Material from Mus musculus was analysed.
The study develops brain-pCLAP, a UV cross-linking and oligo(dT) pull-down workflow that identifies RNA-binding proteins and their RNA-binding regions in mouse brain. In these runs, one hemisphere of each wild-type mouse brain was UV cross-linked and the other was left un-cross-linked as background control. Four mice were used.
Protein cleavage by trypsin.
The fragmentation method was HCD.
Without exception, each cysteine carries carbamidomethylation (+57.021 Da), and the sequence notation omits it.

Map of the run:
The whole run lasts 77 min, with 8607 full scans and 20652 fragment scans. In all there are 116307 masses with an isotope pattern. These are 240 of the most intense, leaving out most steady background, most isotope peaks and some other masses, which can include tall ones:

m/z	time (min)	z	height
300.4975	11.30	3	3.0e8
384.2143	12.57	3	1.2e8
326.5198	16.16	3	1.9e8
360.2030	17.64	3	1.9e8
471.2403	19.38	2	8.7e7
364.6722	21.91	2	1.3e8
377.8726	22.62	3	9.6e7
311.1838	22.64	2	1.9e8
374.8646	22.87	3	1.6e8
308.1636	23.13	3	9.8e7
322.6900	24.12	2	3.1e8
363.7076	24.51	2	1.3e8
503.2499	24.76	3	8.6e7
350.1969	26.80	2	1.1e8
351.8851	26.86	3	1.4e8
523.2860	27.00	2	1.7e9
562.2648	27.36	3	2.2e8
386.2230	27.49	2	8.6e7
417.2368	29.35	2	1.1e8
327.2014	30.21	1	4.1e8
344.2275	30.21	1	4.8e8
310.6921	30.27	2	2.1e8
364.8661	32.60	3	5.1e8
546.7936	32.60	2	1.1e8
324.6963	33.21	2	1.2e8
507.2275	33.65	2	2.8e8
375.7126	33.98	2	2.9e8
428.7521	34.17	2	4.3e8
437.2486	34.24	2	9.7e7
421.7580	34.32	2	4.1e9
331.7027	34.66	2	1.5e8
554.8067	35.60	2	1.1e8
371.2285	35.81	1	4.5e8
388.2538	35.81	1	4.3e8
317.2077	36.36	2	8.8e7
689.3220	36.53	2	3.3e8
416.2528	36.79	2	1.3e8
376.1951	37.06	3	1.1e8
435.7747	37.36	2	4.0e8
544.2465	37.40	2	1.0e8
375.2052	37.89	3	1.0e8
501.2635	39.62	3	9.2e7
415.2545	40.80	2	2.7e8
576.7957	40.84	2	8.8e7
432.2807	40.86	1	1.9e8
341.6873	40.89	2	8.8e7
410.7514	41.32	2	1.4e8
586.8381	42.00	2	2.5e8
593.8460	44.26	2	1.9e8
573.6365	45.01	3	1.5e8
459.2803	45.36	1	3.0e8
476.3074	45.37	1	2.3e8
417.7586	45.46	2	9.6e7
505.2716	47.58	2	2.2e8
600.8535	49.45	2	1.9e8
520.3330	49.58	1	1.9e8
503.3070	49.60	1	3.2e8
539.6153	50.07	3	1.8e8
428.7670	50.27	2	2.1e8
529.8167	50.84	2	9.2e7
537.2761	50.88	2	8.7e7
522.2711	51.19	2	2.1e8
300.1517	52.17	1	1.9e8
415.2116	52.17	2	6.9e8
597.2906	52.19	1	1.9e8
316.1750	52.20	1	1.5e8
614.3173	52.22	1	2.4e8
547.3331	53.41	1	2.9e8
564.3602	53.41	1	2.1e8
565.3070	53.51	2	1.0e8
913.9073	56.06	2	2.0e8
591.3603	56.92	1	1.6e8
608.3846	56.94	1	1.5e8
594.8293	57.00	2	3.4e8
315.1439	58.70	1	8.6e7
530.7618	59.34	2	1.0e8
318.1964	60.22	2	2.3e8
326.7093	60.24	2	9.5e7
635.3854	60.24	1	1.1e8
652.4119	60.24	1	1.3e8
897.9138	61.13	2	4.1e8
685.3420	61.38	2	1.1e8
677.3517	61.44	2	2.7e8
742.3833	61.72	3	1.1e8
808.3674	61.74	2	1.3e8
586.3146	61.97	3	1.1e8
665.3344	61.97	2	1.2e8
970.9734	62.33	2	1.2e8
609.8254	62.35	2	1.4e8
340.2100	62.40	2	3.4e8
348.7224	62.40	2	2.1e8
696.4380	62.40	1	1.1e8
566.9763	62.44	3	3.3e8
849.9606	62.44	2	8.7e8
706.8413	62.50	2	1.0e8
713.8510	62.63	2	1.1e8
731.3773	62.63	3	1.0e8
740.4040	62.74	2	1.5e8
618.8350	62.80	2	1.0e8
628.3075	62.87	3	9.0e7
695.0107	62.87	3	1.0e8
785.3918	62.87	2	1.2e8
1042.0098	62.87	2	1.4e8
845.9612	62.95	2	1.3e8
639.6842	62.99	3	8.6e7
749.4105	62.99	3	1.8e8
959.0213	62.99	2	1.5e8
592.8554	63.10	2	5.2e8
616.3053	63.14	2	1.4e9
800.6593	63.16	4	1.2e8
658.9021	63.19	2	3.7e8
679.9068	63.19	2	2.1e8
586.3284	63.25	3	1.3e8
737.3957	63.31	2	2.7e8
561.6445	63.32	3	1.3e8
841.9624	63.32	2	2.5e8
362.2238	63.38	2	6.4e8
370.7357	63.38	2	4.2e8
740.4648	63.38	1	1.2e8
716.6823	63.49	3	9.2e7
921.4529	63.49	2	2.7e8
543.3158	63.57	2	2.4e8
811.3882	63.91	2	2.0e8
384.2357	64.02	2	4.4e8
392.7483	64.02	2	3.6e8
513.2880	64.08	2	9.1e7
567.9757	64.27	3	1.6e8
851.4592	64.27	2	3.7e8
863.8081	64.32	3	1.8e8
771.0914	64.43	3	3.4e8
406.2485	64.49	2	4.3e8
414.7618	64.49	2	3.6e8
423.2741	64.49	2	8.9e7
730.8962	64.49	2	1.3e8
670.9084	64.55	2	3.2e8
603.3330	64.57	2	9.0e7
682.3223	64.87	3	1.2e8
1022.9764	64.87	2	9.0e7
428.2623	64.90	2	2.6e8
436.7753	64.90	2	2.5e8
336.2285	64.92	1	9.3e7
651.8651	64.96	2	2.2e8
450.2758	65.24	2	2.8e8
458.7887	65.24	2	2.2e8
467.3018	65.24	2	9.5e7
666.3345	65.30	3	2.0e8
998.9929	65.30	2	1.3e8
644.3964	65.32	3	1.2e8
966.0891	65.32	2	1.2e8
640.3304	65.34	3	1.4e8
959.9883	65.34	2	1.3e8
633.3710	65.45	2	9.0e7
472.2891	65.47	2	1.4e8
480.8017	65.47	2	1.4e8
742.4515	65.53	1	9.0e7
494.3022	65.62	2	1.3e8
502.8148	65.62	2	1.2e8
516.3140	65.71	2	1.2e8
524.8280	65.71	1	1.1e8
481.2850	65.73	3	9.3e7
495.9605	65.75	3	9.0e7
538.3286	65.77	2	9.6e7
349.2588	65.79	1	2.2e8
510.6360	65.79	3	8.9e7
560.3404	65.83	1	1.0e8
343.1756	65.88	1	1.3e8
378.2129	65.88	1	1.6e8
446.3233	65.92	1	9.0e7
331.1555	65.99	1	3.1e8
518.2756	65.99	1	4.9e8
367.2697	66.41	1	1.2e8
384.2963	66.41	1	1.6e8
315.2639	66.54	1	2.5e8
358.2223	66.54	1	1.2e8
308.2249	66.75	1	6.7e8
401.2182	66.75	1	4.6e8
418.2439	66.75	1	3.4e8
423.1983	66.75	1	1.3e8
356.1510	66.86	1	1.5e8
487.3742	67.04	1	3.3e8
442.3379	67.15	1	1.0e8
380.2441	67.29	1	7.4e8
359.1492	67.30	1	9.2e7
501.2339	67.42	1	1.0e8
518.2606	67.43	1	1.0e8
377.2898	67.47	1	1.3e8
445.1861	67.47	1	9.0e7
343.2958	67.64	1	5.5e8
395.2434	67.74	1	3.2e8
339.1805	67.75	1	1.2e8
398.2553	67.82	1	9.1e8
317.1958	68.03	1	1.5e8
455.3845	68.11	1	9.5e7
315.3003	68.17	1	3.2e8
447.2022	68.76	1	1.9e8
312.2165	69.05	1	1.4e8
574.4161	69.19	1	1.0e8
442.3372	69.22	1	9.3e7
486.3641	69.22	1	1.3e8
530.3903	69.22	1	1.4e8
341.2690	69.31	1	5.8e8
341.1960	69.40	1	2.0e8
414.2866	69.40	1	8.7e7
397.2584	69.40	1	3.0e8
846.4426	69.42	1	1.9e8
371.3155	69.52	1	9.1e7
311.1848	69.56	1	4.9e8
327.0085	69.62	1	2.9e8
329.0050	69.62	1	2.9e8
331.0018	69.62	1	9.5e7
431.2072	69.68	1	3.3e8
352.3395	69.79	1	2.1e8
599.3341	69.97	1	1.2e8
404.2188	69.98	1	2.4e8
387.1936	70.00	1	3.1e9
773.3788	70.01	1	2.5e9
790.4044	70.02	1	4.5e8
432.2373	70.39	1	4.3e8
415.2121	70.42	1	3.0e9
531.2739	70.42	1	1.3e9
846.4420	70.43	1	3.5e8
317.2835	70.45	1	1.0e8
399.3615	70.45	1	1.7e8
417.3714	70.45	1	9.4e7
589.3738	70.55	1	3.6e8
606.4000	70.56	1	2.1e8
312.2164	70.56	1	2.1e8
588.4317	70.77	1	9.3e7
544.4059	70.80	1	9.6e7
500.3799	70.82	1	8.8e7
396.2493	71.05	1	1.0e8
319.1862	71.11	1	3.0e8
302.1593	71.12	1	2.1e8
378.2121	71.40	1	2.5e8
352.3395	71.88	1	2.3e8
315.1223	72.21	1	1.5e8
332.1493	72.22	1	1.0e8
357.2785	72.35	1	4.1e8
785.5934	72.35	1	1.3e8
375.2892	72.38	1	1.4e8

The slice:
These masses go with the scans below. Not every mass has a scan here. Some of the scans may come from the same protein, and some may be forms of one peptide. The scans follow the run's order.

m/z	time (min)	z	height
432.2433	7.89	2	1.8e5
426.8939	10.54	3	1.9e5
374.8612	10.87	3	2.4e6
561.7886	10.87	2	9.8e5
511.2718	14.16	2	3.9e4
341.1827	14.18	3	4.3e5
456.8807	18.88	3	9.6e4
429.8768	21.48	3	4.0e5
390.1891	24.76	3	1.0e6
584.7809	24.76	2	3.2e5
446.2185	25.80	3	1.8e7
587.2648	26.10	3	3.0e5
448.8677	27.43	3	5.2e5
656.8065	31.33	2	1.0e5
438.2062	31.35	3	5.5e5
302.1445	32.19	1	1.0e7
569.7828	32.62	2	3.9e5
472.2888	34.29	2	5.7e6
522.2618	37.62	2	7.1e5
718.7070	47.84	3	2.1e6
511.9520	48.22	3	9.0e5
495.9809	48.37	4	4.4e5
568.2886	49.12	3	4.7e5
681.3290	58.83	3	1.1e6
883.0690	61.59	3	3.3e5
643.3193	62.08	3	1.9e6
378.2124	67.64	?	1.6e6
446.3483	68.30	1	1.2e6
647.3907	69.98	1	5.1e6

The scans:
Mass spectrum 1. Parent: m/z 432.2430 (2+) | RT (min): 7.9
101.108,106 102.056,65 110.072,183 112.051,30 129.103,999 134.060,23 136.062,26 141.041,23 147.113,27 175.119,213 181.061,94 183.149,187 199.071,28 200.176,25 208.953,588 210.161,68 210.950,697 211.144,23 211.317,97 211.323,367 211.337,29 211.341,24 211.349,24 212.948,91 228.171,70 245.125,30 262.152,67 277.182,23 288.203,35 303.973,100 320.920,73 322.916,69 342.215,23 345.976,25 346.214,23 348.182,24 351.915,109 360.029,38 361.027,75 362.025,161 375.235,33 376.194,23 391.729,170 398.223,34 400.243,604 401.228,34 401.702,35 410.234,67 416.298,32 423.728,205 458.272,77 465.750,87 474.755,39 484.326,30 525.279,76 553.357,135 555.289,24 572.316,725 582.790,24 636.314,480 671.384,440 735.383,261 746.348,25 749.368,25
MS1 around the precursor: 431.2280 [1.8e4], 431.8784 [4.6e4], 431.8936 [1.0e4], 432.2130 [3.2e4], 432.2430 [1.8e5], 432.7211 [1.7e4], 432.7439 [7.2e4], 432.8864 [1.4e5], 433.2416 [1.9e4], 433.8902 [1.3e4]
Top candidate: KVNM[Oxidation]ISR (firm)
Protein: La-related protein 1 (Larp1, Q6ZQ58)
Marked peaks: 572.32 [y5-CH4SO+], 400.24 [precursor-CH4SO++], 636.31 [y5+], 671.38 [y6-CH4SO+], 735.38 [y6+], 175.12 [y1+], 423.73 [precursor-NH3++], 101.11 [a1+], 458.27 [y4-CH4SO+], 228.17 [b2+], 210.16 [b2-H2O+], 262.15 [y2+], 375.24 [y3+], 200.18 [a2+], 342.22 [b3+], 211.14 [b2-NH3+]

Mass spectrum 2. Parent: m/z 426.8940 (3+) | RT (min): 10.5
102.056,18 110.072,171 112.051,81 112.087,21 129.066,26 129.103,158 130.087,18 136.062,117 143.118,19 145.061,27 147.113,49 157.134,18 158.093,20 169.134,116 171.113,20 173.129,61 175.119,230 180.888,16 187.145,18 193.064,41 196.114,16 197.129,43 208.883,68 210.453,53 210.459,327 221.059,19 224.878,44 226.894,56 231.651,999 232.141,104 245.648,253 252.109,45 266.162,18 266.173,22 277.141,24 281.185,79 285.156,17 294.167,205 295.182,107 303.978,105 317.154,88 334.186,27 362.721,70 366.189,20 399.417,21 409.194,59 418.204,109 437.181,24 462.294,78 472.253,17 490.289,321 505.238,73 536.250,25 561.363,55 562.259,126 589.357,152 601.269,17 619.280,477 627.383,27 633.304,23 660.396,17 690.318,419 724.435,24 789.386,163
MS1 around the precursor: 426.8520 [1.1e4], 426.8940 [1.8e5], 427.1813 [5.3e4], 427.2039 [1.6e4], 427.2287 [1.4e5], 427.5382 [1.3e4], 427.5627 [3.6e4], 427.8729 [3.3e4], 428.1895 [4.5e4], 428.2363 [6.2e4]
Top candidate: RHPVVAGGSGEGR (firm)
Protein: La-related protein 1 (Larp1, Q6ZQ58)
Marked peaks: 619.28 [y7+], 690.32 [y8+], 490.29 [b4+], 245.65 [b4++], 175.12 [y1+], 294.17 [b2+], 110.07 [immonium H], 789.39 [y9+], 589.36 [b5+], 562.26 [y6+], 169.13 [PV-CO internal], 418.20 [y4+], 295.18 [b5++], 232.14 [y2+], 462.29 [a4+], 505.24 [y5+], 561.36 [a5+], 197.13 [PV internal], 334.19 [HPV internal], 145.06 [GS internal], 129.07 [AG internal], 277.14 [b2-NH3+], 266.17 [a2+], 112.09 [immonium R-NH3], 158.09 [y1-NH3+], 171.11 [VA internal], 143.12 [VA-CO internal], 102.06 [immonium E], 285.16 [VAGG internal], 660.40 [b6+], 601.27 [y7-H2O+], 196.11 [b3++]

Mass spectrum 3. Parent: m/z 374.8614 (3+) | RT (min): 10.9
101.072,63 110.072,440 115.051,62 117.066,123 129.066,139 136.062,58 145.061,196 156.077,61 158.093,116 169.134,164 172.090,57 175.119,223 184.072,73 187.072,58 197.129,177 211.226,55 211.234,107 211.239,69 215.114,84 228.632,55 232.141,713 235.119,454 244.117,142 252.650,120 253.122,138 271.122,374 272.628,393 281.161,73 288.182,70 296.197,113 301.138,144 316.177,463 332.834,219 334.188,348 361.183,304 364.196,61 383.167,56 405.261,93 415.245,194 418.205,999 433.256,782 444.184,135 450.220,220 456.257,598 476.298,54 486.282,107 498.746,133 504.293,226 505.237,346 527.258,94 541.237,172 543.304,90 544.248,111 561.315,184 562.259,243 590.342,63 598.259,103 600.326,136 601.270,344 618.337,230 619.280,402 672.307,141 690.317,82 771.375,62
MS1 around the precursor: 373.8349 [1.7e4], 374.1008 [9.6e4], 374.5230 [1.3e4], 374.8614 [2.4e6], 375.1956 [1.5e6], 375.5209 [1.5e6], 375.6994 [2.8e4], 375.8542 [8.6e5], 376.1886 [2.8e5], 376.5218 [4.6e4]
Against scan 2, this peptide measures about 156.10 Da lighter. Shared peaks include scan 2's y1+, y2+, y4+, y5+, y6+, y7+ and y8+. Shifted by that mass: scan 2's b4+ to 334.19 (b3+ here), b5+ to 433.26 (b4+ here), b6+ to 504.29 (b5+ here).
Top candidate: HPVVAGGSGEGR (firm)
Protein: La-related protein 1 (Larp1, Q6ZQ58)
Marked peaks: 418.21 [y4+], 433.26 [b4+], 232.14 [y2+], 316.18 [b3-H2O+], 235.12 [b2+], 110.07 [immonium H], 619.28 [y7+], 272.63 [y6-H2O++], 334.19 [b3+], 505.24 [y5+], 601.27 [y7-H2O+], 361.18 [y3+], 562.26 [y6+], 618.34 [b7+], 504.29 [b5+], 175.12 [y1+], 145.06 [GS internal], 415.25 [b4-H2O+], 561.32 [b6+], 197.13 [PV internal], 169.13 [PV-CO internal], 301.14 [y7-H2O++], 244.12 [y5-H2O++], 672.31 [y8-H2O+], 129.07 [AG internal], 253.12 [y5++], 600.33 [b7-H2O+], 117.07 [GS-CO internal], 252.65 [b5++], 158.09 [y1-NH3+], 296.20 [PVV internal], 544.25 [y6-H2O+], 486.28 [b5-H2O+], 405.26 [a4+], 543.30 [b6-H2O+], 215.11 [y2-NH3+], 690.32 [y8+], 281.16 [b6++], 590.34 [a7+], 101.07 [AG-CO internal], 115.05 [GG internal], 771.38 [y9-H2O+], 187.07 [GE internal], 172.09 [y3-H2O++], 476.30 [a5+]

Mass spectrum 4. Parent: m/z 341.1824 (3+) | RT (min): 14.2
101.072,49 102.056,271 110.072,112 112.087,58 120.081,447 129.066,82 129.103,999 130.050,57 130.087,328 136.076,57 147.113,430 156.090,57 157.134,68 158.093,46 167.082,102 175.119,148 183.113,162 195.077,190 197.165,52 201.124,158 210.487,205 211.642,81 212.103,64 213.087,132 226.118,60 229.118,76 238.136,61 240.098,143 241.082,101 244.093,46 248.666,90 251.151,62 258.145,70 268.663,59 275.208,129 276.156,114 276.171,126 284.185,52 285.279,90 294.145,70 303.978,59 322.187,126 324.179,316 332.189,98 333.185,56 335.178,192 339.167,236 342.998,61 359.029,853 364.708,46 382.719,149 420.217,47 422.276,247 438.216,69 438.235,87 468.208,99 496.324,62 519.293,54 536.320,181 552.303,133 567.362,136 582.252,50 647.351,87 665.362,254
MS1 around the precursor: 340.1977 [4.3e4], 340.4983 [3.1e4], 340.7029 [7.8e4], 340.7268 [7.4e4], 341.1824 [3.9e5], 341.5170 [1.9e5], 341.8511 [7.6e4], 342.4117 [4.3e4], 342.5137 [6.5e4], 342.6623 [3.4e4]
Top candidate: QEVENFKK (firm)
Protein: La-related protein 1 (Larp1, Q6ZQ58)
Marked peaks: 129.10 [y1-H2O+], 120.08 [immonium F], 147.11 [y1+], 130.09 [y1-NH3+], 324.18 [y5-H2O++], 102.06 [immonium E], 665.36 [y5+], 422.28 [y3+], 339.17 [b3-H2O+], 335.18 [precursor-H2O+++], 536.32 [y4+], 201.12 [EV-CO internal], 382.72 [y6++], 240.10 [b2-H2O+], 275.21 [y2+], 276.17 [FK internal], 241.08 [b2-NH3+], 468.21 [b4-H2O+], 438.24 [y7-H2O++], 647.35 [y5-H2O+], 211.64 [y3++], 229.12 [EV internal], 438.22 [b7++], 268.66 [y4++], 333.19 [y5++], 519.29 [y4-NH3+], 582.25 [b5-H2O+], 101.07 [a1+], 244.09 [EN internal]

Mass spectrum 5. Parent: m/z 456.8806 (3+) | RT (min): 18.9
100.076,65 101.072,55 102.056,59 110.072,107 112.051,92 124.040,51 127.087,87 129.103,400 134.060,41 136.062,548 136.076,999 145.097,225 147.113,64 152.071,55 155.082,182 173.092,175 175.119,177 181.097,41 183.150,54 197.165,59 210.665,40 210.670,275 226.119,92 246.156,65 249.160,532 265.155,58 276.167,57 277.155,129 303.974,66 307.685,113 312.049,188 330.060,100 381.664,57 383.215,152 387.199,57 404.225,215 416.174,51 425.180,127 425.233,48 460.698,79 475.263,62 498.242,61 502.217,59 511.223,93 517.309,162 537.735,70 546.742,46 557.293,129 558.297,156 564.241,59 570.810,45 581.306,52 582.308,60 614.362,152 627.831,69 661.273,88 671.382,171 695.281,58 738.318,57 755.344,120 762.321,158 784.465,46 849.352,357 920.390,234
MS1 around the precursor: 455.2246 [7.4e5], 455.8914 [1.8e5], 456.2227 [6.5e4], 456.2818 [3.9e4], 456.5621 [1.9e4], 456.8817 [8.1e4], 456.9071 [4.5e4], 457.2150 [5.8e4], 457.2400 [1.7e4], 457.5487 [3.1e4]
Top candidate: YLATASTM[Dioxidation]DHAR (good)
Protein: Isoform 4 of Myelin basic protein (Mbp, P04370-4) (or a close relative)
Marked peaks: 136.08 [immonium Y], 249.16 [a2+], 849.35 [y7+], 920.39 [y8+], 145.10 [AT-CO internal], 155.08 [AT-H2O internal], 175.12 [y1+], 173.09 [AT internal], 762.32 [y6+], 383.22 [y3+], 277.16 [b2+], 425.18 [y7++], 110.07 [immonium H], 511.22 [y9++], 661.27 [y5+], 460.70 [y8++], 537.74 [y10-H2O++], 246.16 [y2+], 498.24 [y4+], 502.22 [y9-H2O++], 381.66 [y6++], 416.17 [y7-H2O++], 546.74 [y10++]

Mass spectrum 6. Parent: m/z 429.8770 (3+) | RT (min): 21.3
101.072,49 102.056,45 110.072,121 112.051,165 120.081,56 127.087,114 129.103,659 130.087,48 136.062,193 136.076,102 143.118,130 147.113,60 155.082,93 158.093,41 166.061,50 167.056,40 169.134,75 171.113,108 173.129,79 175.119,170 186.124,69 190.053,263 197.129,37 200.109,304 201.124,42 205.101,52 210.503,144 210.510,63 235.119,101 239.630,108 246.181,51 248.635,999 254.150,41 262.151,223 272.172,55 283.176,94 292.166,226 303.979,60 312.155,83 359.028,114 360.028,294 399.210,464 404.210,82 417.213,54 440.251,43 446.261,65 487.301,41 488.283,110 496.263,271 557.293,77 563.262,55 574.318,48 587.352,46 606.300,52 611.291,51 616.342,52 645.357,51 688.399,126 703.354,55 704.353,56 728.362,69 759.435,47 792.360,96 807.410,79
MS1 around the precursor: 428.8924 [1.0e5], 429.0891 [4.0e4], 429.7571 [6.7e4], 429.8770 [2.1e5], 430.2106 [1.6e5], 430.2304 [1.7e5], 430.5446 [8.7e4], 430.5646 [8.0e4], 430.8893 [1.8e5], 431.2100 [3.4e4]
Top candidate: [Acetyl]-M[Oxidation]YKPVDPHSR (firm)
Protein: Double-stranded RNA-binding protein Staufen homolog 1 (Stau1, Q9Z108)
Marked peaks: 248.64 [y4++], 399.21 [y3+], 200.11 [y3++], 496.26 [y4+], 190.05 [b1+], 292.17 [YK internal], 262.15 [y2+], 175.12 [y1+], 110.07 [immonium H], 239.63 [y4-H2O++], 136.08 [immonium Y], 235.12 [PH internal], 792.36 [b6+], 312.16 [PVD internal], 404.21 [y7++], 807.41 [y7+], 169.13 [PV-CO internal], 728.36 [b6-CH4SO+], 417.21 [b3-CH4SO+], 611.29 [y5+], 440.25 [KPVD internal], 158.09 [y1-NH3+], 197.13 [PV internal]

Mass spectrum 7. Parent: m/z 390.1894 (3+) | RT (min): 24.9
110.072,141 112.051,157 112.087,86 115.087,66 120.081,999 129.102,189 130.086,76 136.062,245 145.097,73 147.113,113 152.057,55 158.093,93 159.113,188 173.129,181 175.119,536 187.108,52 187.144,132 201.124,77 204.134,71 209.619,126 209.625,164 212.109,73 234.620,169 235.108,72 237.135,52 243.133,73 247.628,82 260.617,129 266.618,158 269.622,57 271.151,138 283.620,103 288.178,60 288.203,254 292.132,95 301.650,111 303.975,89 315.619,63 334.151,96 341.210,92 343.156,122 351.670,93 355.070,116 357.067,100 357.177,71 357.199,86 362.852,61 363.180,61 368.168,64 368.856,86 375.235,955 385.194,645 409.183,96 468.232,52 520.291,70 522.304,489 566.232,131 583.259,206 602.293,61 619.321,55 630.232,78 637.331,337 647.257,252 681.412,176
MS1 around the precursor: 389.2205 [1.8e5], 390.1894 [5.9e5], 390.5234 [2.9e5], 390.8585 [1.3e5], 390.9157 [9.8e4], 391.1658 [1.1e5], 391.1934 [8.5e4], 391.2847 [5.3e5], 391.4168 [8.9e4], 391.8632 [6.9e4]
Top candidate: RNNM[Oxidation]DFSIR (firm)
Protein: Tyrosine-protein phosphatase non-receptor type substrate 1 (Sirpa, P97797)
Marked peaks: 120.08 [immonium F], 375.24 [y3+], 385.19 [b3+], 175.12 [y1+], 522.30 [y4+], 637.33 [y5+], 288.20 [y2+], 647.26 [b5+], 583.26 [b5-CH4SO+], 173.13 [SI-CO internal], 266.62 [b4++], 271.15 [b2+], 158.09 [y1-NH3+], 357.20 [a3+], 112.09 [immonium R-NH3], 368.86 [precursor-CH4SO+++], 630.23 [b5-NH3+], 201.12 [SI internal], 235.11 [FS internal], 368.17 [b3-NH3+], 315.62 [b5-NH3++], 619.32 [y5-H2O+], 468.23 [b4-CH4SO+]

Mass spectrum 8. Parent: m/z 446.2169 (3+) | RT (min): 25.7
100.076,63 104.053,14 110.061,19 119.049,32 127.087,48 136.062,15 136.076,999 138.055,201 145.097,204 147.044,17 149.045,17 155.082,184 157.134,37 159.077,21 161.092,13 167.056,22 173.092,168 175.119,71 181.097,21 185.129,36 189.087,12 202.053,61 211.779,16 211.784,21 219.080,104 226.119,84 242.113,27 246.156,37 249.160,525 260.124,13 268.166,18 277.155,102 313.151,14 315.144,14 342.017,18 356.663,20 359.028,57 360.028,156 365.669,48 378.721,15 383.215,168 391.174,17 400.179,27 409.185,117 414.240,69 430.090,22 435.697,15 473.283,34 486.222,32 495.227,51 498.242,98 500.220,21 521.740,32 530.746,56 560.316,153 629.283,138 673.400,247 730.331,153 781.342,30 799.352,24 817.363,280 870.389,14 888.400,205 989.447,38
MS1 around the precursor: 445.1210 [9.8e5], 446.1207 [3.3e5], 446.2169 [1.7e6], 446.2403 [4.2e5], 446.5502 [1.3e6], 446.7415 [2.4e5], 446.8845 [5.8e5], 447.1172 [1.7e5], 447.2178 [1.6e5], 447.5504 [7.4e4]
Compared with scan 5, this peptide measures about 31.99 Da lighter. Shared peaks include that scan's b2+, y1+, y2+, y3+ and y4+. Shifted by that mass, divided by the ion's charge: scan 5's y5+ to 629.28, y6+ to 730.33, y6++ to 365.67, y7+ to 817.36, y7++ to 409.19.
Top candidate: YLATASTMDHAR (firm)
Protein: Isoform 4 of Myelin basic protein (Mbp, P04370-4) (or a close relative)
Marked peaks: 136.08 [immonium Y], 249.16 [a2+], 817.36 [y7+], 888.40 [y8+], 145.10 [AT-CO internal], 155.08 [AT-H2O internal], 173.09 [AT internal], 383.22 [y3+], 730.33 [y6+], 629.28 [y5+], 409.19 [y7++], 277.16 [b2+], 498.24 [y4+], 175.12 [y1+], 530.75 [y10++], 495.23 [y9++], 365.67 [y6++], 989.45 [y9+], 157.13 [LA-CO internal], 246.16 [y2+], 185.13 [LA internal], 521.74 [y10-H2O++], 486.22 [y9-H2O++], 242.11 [TAS-H2O internal], 400.18 [y7-H2O++], 799.35 [y7-H2O+], 159.08 [AS internal], 356.66 [y6-H2O++], 435.70 [y8-H2O++], 870.39 [y8-H2O+], 315.14 [y5++], 104.05 [immonium M], 161.09 [ST-CO internal], 260.12 [TAS internal], 189.09 [ST internal]

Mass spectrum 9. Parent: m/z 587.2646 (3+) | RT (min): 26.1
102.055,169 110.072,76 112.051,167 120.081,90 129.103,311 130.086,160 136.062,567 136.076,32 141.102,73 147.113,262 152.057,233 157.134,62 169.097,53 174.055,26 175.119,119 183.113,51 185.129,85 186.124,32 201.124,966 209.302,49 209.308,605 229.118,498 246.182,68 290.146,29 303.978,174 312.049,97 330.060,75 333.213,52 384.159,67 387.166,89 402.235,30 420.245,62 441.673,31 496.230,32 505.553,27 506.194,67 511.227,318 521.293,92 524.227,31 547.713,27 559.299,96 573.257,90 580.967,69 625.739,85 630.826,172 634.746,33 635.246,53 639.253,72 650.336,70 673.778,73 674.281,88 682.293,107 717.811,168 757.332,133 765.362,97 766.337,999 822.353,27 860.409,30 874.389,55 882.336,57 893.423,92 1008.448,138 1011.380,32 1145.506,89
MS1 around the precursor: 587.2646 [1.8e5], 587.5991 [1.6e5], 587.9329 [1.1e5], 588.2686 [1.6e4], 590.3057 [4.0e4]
Top candidate: VEPAW[Dioxidation]HDQDETSSVK (good)
Protein: La-related protein 1 (Larp1, Q6ZQ58)
Marked peaks: 766.34 [y13++], 201.12 [a2+], 229.12 [b2+], 511.23 [y13+++], 129.10 [y1-H2O+], 147.11 [y1+], 102.06 [immonium E], 717.81 [y12++], 130.09 [y1-NH3+], 1008.45 [y9+], 757.33 [y13-H2O++], 682.29 [y11++], 765.36 [y7+], 893.42 [y8+], 521.29 [y5+], 573.26 [y10++], 1145.51 [y10+], 387.17 [PAW[Dioxidation] internal], 674.28 [y11-NH3++ isotope], 110.07 [immonium H], 141.10 [PA-CO internal], 673.78 [y11-NH3++], 639.25 [PAW[Dioxidation]HD internal], 650.34 [y6+], 246.18 [y2+], 420.25 [y4+], 169.10 [PA internal], 333.21 [y3+], 524.23 [PAW[Dioxidation]H internal], 402.24 [y4-H2O+]

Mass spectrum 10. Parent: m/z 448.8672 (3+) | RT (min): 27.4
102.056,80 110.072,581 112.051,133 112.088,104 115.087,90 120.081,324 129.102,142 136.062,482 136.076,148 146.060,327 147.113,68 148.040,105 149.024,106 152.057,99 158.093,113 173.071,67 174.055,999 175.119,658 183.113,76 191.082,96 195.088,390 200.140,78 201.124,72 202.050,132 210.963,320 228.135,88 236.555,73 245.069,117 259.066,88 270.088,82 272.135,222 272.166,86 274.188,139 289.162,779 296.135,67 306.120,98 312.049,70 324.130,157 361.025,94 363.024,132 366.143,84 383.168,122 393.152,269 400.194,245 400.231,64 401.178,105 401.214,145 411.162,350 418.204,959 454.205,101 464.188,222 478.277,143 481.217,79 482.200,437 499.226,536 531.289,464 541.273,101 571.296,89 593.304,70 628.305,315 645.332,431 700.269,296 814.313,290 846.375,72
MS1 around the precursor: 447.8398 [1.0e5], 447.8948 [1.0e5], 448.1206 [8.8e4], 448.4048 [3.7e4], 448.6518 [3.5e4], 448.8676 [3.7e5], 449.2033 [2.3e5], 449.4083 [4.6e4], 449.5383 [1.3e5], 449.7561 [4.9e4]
Top candidate: HGESAW[Dioxidation]NLENR (good)
Protein: Phosphoglycerate mutase 1 (Pgam1, Q9DBJ1)
Marked peaks: 418.20 [y3+], 289.16 [y2+], 175.12 [y1+], 110.07 [immonium H], 531.29 [y4+], 482.20 [b5+], 645.33 [y5+], 195.09 [b2+], 411.16 [b4+], 628.31 [y5-NH3+], 700.27 [b6+], 814.31 [b7+], 393.15 [b4-H2O+], 400.19 [y3-H2O+], 272.14 [y2-NH3+], 464.19 [b5-H2O+], 324.13 [b3+], 383.17 [a4+], 158.09 [y1-NH3+], 401.18 [y3-NH3+], 112.09 [immonium R-NH3], 454.21 [a5+], 306.12 [b3-H2O+], 228.14 [NL internal], 102.06 [immonium E], 200.14 [NL-CO internal], 846.38 [y6-NH3+], 296.14 [a3+]

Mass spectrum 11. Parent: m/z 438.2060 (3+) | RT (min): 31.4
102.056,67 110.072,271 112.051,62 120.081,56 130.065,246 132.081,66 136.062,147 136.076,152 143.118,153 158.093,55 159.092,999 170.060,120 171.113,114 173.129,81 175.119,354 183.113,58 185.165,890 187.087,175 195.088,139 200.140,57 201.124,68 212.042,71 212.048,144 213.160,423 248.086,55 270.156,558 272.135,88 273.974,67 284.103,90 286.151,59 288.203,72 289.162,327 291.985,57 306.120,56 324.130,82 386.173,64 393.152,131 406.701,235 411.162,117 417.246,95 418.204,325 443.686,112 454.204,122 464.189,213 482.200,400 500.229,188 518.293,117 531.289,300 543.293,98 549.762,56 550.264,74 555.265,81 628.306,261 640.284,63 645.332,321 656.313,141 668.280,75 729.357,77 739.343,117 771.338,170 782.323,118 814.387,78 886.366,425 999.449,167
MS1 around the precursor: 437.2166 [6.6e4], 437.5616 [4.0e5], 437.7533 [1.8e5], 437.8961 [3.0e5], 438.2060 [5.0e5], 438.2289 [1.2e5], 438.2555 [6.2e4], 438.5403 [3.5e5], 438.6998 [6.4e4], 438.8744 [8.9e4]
Against scan 10, the neutral mass is about 31.98 Da lighter. The peaks in common include that scan's b3+, b4+, b5+, y1+, y2+, y3+, y4+ and y5+. Moved by the same mass: scan 10's b6+ to 668.28, b7+ to 782.32.
Top candidate: HGESAWNLENR (firm)
Protein: Phosphoglycerate mutase 1 (Pgam1, Q9DBJ1)
Marked peaks: 159.09 [immonium W], 482.20 [b5+], 175.12 [y1+], 289.16 [y2+], 418.20 [y3+], 645.33 [y5+], 531.29 [y4+], 110.07 [immonium H], 628.31 [y5-NH3+], 464.19 [b5-H2O+], 195.09 [b2+], 393.15 [b4-H2O+], 454.20 [a5+], 782.32 [b7+], 411.16 [b4+], 272.14 [y2-NH3+], 324.13 [b3+], 814.39 [y6-NH3+], 668.28 [b6+], 102.06 [immonium E], 640.28 [a6+], 306.12 [b3-H2O+], 158.09 [y1-NH3+]
Likely also present: VLVLDDTNHER (3+, m/z 437.56): 213.16 [b2+], 555.27 [y4+], 656.31 [y5+], 771.34 [y6+], 886.37 [y7+], 999.45 [y8+]

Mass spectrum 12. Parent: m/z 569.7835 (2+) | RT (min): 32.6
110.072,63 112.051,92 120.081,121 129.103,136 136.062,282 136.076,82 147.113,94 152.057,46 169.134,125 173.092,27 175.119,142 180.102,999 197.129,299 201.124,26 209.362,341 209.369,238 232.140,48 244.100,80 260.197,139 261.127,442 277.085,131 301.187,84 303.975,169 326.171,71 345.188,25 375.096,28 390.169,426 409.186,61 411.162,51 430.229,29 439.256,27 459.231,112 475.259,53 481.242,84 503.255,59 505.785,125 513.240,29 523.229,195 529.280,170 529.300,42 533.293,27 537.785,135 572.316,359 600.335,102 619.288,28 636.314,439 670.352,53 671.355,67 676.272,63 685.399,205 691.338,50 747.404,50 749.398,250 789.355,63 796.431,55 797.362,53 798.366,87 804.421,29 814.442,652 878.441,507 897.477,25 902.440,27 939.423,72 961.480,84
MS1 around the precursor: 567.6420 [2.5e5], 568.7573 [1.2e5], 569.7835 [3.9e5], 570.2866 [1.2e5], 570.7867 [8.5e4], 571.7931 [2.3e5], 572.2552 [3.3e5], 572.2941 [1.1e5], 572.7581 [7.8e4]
Top candidate: LM[Oxidation]EILNSM[Oxidation]R (firm)
Protein: CBP80/20-dependent translation initiation factor (Ctif, E9Q1U6)
Marked peaks: 814.44 [y7-CH4SO+], 878.44 [y7+], 261.13 [b2+], 636.31 [y5+], 390.17 [b3+], 572.32 [y5-CH4SO+], 197.13 [b2-CH4SO+], 749.40 [y6+], 685.40 [y6-CH4SO+], 523.23 [y4+], 175.12 [y1+], 537.79 [precursor-CH4SO++], 459.23 [y4-CH4SO+], 481.24 [y8-CH4SO++], 961.48 [y8-CH4SO+], 326.17 [b3-CH4SO+], 409.19 [y3+], 503.26 [b4+], 475.26 [a4+], 513.24 [y8++], 619.29 [y5-NH3+], 439.26 [b4-CH4SO+], 345.19 [y3-CH4SO+]

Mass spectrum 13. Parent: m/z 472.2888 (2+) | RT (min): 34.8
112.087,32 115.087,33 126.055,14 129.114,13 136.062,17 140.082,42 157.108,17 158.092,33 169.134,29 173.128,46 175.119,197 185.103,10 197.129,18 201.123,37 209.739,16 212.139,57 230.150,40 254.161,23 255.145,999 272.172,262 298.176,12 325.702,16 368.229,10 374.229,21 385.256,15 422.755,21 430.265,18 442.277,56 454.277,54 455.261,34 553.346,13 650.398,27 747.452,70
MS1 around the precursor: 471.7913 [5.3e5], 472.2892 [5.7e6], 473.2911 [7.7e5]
Top candidate: VPPPPPIAR (tentative); else VPPPPLAPR (speculative)
Protein: Heterogeneous nuclear ribonucleoproteins C1/C2 (Hnrnpc, Q9Z204), if the peptide is right
Marked peaks for the first candidate: 175.12 [y1+], 747.45 [y7+], 158.09 [y1-NH3+], 112.09 [immonium R-NH3], 169.13 [a2+], 650.40 [y6+], 374.23 [y7++], 422.76 [y8++], 197.13 [b2+], 157.11 [y1-H2O+], 325.70 [y6++], 129.11 [immonium R], 553.35 [y5+]

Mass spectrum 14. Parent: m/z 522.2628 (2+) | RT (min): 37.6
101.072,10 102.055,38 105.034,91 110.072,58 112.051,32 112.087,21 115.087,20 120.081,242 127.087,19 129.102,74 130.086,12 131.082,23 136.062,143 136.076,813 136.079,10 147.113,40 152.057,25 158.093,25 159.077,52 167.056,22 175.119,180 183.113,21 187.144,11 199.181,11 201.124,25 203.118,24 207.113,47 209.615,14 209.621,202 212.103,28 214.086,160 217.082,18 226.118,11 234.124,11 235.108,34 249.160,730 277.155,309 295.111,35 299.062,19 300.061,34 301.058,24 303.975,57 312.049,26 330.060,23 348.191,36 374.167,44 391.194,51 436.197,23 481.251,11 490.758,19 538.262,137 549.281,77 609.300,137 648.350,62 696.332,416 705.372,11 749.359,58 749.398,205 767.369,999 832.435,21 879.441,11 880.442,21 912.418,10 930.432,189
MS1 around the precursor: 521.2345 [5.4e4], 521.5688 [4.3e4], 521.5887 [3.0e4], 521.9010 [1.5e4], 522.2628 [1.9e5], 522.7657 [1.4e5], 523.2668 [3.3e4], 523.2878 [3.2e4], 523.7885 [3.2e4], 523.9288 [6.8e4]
Top candidate: LYASAFSER (firm)
Protein: Inactive dipeptidyl peptidase 10 (Dpp10, Q6NXK7) (or a close relative)
Marked peaks: 767.37 [y7+], 136.08 [immonium Y], 249.16 [a2+], 696.33 [y6+], 277.16 [b2+], 120.08 [immonium F], 930.43 [y8+], 175.12 [y1+], 538.26 [y4+], 609.30 [y5+], 749.36 [y7-H2O+], 159.08 [AS internal], 391.19 [y3+], 207.11 [YA-CO internal], 374.17 [y3-NH3+], 102.06 [immonium E], 348.19 [b3+], 235.11 [YA internal], 158.09 [y1-NH3+], 131.08 [AS-CO internal], 112.09 [immonium R-NH3], 217.08 [SE internal], 912.42 [y8-H2O+]

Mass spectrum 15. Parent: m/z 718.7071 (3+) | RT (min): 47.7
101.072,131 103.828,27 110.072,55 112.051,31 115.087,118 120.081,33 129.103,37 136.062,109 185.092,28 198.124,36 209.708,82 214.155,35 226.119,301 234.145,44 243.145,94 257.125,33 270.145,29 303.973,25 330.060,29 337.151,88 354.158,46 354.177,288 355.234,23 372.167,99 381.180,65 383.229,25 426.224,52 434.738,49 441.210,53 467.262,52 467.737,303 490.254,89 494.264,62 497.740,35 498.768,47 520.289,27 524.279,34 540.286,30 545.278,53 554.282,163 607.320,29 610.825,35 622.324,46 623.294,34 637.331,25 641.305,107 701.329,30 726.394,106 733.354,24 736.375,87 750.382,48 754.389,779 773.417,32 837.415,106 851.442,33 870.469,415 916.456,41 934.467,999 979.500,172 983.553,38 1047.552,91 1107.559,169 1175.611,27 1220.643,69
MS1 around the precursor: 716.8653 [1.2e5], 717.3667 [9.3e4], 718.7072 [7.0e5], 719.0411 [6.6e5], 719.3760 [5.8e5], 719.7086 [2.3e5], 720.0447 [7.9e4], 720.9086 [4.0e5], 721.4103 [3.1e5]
Top candidate: FSHPTALPQQLPSQQLM[Oxidation]SK (firm)
Protein: La-related protein 1 (Larp1, Q6ZQ58)
Marked peaks: 934.47 [y8+], 754.39 [b7+], 870.47 [y8-CH4SO+], 467.74 [y8++], 226.12 [PQ internal], 354.18 [PQQ internal], 979.50 [b9+], 1107.56 [b10+], 554.28 [b10++], 101.07 [immonium Q], 641.31 [b6+], 726.39 [a7+], 837.42 [y7+], 372.17 [b3+], 1047.55 [y9+], 490.25 [b9++], 736.38 [b7-H2O+], 1220.64 [b11+], 381.18 [y3+], 494.26 [y4+], 110.07 [immonium H], 545.28 [b10-H2O++], 441.21 [PSQQ internal], 467.26 [LPQQ internal], 426.22 [b8++], 750.38 [y6+], 354.16 [b3-H2O+], 622.32 [y5+], 234.15 [y2+], 916.46 [y8-H2O+], 983.55 [y9-CH4SO+], 129.10 [y1-H2O+], 198.12 [PQ-CO internal], 610.83 [b11++], 623.29 [b6-H2O+], 524.28 [y9++], 851.44 [b8+], 120.08 [immonium F], 257.13 [QQ internal], 773.42 [y7-CH4SO+], 701.33 [PSQQLM[Oxidation] internal], 270.15 [PTA internal], 185.09 [PS internal], 1175.61 [y10+], 383.23 [PTAL internal], 733.35 [y6-NH3+]

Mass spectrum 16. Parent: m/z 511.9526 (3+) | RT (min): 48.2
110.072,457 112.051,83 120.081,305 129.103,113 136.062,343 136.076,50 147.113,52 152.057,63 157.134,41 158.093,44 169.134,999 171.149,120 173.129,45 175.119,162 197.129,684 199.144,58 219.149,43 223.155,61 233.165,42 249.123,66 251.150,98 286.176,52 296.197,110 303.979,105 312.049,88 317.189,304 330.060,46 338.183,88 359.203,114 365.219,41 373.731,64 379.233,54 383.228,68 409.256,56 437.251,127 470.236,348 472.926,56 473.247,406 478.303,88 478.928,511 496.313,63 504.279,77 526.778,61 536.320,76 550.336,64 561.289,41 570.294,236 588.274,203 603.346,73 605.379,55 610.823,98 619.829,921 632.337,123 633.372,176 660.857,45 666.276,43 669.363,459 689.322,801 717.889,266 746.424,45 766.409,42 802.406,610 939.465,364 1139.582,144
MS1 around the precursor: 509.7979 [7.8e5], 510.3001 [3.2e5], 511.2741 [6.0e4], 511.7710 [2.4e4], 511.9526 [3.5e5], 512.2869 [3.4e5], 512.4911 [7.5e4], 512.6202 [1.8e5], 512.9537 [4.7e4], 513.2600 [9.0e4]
Top candidate: VPVVSLHITDNPSR (firm)
Protein: Inactive dipeptidyl peptidase 10 (Dpp10, Q6NXK7)
Marked peaks: 169.13 [a2+], 619.83 [y11++], 689.32 [y6+], 197.13 [b2+], 802.41 [y7+], 478.93 [y13+++], 669.36 [y12++], 110.07 [immonium H], 473.25 [y4+], 939.47 [y8+], 470.24 [y8++], 717.89 [y13++], 570.29 [y10++], 588.27 [y5+], 633.37 [PVVSLH internal], 175.12 [y1+], 1139.58 [y10+], 437.25 [VSLH internal], 171.15 [VV-CO internal], 359.20 [y3+], 296.20 [b3+], 610.82 [y11-H2O++], 251.15 [LH internal], 338.18 [SLH internal], 383.23 [PVVS internal], 496.31 [PVVSL internal], 223.16 [LH-CO internal], 526.78 [y9++], 199.14 [VV internal], 286.18 [VVS internal], 158.09 [y1-NH3+], 561.29 [y10-H2O++]

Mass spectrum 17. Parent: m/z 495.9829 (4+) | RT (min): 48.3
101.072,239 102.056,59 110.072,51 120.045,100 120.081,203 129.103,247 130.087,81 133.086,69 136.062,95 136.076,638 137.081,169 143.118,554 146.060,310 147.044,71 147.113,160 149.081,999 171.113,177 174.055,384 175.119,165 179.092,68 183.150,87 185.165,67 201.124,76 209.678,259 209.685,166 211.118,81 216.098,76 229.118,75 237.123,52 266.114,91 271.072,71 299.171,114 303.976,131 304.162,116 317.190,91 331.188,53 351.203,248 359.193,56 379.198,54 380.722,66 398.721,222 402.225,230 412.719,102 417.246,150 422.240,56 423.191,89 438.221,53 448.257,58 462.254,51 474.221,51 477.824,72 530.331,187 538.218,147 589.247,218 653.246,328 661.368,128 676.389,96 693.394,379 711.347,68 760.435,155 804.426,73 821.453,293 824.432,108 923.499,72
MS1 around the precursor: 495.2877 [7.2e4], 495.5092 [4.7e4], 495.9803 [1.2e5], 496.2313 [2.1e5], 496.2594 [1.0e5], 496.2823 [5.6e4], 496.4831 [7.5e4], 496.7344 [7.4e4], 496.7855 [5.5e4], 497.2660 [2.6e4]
Top candidate: no confident match

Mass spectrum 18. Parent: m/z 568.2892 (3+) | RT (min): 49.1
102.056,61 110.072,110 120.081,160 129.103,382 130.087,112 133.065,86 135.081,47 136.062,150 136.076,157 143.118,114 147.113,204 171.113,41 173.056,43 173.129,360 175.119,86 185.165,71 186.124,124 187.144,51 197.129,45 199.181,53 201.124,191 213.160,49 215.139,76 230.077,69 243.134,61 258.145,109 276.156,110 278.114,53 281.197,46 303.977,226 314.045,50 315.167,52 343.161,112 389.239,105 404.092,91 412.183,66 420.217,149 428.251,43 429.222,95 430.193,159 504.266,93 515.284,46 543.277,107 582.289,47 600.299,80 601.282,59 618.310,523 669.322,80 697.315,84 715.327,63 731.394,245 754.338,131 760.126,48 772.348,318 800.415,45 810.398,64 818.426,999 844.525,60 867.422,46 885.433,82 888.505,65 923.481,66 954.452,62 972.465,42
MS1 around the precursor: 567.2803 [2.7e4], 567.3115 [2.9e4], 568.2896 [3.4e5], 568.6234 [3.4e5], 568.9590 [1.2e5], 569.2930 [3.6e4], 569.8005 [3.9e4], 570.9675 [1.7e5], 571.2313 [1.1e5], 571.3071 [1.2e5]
Top candidate: GKLEDGDGISLNDIEK (firm)
Protein: CBP80/20-dependent translation initiation factor (Ctif, E9Q1U6)
Marked peaks: 818.43 [y7+], 618.31 [y5+], 129.10 [y1-H2O+], 173.13 [IS-CO internal], 772.35 [b8+], 731.39 [y6+], 147.11 [y1+], 201.12 [IS internal], 430.19 [SLND internal], 754.34 [b8-H2O+], 186.12 [b2+], 143.12 [GI-CO internal], 130.09 [y1-NH3+], 343.16 [LND internal], 276.16 [y2+], 258.15 [y2-H2O+], 543.28 [b5+], 389.24 [y3+], 504.27 [y4+], 697.32 [b7-H2O+], 885.43 [b9+], 600.30 [b6+], 215.14 [LE-CO internal], 230.08 [ND internal], 715.33 [b7+], 954.45 [b10-H2O+], 102.06 [immonium E], 243.13 [LE internal], 601.28 [y5-NH3+], 315.17 [SLN internal], 582.29 [b6-H2O+], 515.28 [a5+], 867.42 [b9-H2O+], 281.20 [b3-H2O+], 800.42 [y7-H2O+], 428.25 [b4+], 173.06 [DG internal], 972.47 [b10+], 171.11 [GI internal]

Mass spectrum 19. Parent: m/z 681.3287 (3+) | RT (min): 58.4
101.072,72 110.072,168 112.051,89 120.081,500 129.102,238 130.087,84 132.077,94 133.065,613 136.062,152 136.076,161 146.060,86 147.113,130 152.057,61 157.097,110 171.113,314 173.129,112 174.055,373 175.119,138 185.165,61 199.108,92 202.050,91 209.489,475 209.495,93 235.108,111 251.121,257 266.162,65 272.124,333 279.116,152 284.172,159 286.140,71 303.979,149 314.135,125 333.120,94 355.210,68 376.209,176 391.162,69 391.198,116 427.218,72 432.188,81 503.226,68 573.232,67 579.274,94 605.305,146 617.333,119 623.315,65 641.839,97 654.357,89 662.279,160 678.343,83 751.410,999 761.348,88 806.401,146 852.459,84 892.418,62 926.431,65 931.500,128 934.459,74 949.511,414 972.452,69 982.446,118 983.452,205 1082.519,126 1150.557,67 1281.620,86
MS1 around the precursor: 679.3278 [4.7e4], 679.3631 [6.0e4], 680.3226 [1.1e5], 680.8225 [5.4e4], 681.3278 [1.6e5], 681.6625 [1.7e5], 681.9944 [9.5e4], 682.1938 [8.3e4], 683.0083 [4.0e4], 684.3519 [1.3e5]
Top candidate: VGDFGDAVNW[Dioxidation]PTPGEIAHK (good)
Protein: La-related protein 1 (Larp1, Q6ZQ58)
Marked peaks: 751.41 [y7+], 120.08 [immonium F], 949.51 [y9+], 272.12 [b3+], 171.11 [AV internal], 129.10 [a2+], 376.21 [y7++], 110.07 [immonium H], 662.28 [b7+], 284.17 [y2+], 605.31 [PGEIAH internal], 147.11 [y1+], 931.50 [y9-H2O+], 157.10 [b2+], 333.12 [NW[Dioxidation] internal], 199.11 [PT internal], 654.36 [y6+], 761.35 [b8+], 1281.62 [y11+], 852.46 [y8+], 130.09 [y1-NH3+], 432.19 [VNW[Dioxidation] internal], 286.14 [DAV internal], 391.16 [FGDA internal], 503.23 [AVNW[Dioxidation] internal], 355.21 [y3+], 573.23 [b6-H2O+], 1150.56 [y10-NH3+], 266.16 [y2-H2O+]

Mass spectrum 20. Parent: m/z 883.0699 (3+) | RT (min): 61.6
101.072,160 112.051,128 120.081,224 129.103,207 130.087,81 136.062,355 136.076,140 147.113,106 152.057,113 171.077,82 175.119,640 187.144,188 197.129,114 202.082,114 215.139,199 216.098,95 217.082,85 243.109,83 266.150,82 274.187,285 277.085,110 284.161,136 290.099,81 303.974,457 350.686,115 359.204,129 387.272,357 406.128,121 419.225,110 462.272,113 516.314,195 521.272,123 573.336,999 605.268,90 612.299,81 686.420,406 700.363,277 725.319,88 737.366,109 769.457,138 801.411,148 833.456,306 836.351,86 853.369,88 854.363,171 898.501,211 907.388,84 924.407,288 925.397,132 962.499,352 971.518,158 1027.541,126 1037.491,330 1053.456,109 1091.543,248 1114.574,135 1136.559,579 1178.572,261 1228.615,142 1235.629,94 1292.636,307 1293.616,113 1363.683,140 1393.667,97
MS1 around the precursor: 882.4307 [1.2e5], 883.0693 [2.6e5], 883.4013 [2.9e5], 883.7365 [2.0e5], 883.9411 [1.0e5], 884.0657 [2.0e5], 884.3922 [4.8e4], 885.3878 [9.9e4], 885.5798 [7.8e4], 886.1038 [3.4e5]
Top candidate: LTSFM[Oxidation]EEAQNSTNSEEM[Oxidation]LGEIVR (firm)
Protein: CBP80/20-dependent translation initiation factor (Ctif, E9Q1U6)
Marked peaks: 573.34 [y5+], 175.12 [y1+], 686.42 [y6+], 387.27 [y3+], 962.50 [y8+], 833.46 [y7+], 274.19 [y2+], 1178.57 [y10+], 1091.54 [y9+], 120.08 [immonium F], 898.50 [y8-CH4SO+], 215.14 [b2+], 516.31 [y4+], 187.14 [a2+], 854.36 [b7+], 101.07 [immonium Q], 1228.62 [y11-CH4SO+], 769.46 [y7-CH4SO+], 284.16 [b3-H2O+], 1114.57 [y10-CH4SO+], 925.40 [b8+], 1027.54 [y9-CH4SO+], 406.13 [M[Oxidation]EE internal], 202.08 [NS internal], 197.13 [b2-H2O+], 277.09 [M[Oxidation]E internal], 1053.46 [b9+], 1393.67 [y12+], 216.10 [TN internal], 725.32 [b6+], 836.35 [b7-H2O+], 217.08 [SE internal], 907.39 [b8-H2O+], 243.11 [QN internal]

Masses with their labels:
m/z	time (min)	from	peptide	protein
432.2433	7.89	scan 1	KVNM[Oxidation]ISR	Larp1
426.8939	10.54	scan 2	RHPVVAGGSGEGR	Larp1
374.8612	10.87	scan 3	HPVVAGGSGEGR	Larp1
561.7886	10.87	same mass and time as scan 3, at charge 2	HPVVAGGSGEGR	Larp1
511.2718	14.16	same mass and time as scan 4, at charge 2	QEVENFKK	Larp1
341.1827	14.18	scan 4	QEVENFKK	Larp1
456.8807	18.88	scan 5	YLATASTM[Dioxidation]DHAR	Mbp (or a close relative)
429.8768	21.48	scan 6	[Acetyl]-M[Oxidation]YKPVDPHSR	Stau1
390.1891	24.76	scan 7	RNNM[Oxidation]DFSIR	Sirpa
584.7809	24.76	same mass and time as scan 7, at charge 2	RNNM[Oxidation]DFSIR	Sirpa
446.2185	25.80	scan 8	YLATASTMDHAR	Mbp (or a close relative)
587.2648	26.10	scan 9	VEPAW[Dioxidation]HDQDETSSVK	Larp1
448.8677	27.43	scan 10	HGESAW[Dioxidation]NLENR	Pgam1
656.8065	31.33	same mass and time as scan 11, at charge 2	HGESAWNLENR	Pgam1
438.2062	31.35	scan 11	HGESAWNLENR	Pgam1
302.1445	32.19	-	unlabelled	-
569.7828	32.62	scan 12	LM[Oxidation]EILNSM[Oxidation]R	Ctif
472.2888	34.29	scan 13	VPPPPPIAR (uncertain)	Hnrnpc, if the peptide is right
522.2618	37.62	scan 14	LYASAFSER	Dpp10 (or a close relative)
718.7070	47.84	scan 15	FSHPTALPQQLPSQQLM[Oxidation]SK	Larp1
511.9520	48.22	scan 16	VPVVSLHITDNPSR	Dpp10
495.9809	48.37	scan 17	unlabelled	-
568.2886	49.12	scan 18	GKLEDGDGISLNDIEK	Ctif
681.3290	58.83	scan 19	VGDFGDAVNW[Dioxidation]PTPGEIAHK	Larp1
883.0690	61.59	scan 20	LTSFM[Oxidation]EEAQNSTNSEEM[Oxidation]LGEIVR	Ctif
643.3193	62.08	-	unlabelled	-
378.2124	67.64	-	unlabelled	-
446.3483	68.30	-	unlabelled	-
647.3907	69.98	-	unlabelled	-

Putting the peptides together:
- Scans 1, 2, 3, 4, 9, 15 and 19: 7 peptides of La-related protein 1 (Larp1, Q6ZQ58). These scans cover residues 140-158, 287-301, 556-574, 681-694 and 1015-1027 of its 1072 residues.
- Scans 12, 18 and 20: 3 peptides of CBP80/20-dependent translation initiation factor (Ctif, E9Q1U6). These scans cover residues 148-163, 400-408 and 418-440 of its 623 residues.
- Scans 14 and 16: 2 peptides of Inactive dipeptidyl peptidase 10 (Dpp10, Q6NXK7). These scans cover residues 499-512 and 683-691 of its 797 residues. 1 of the peptides could also come from a close relative.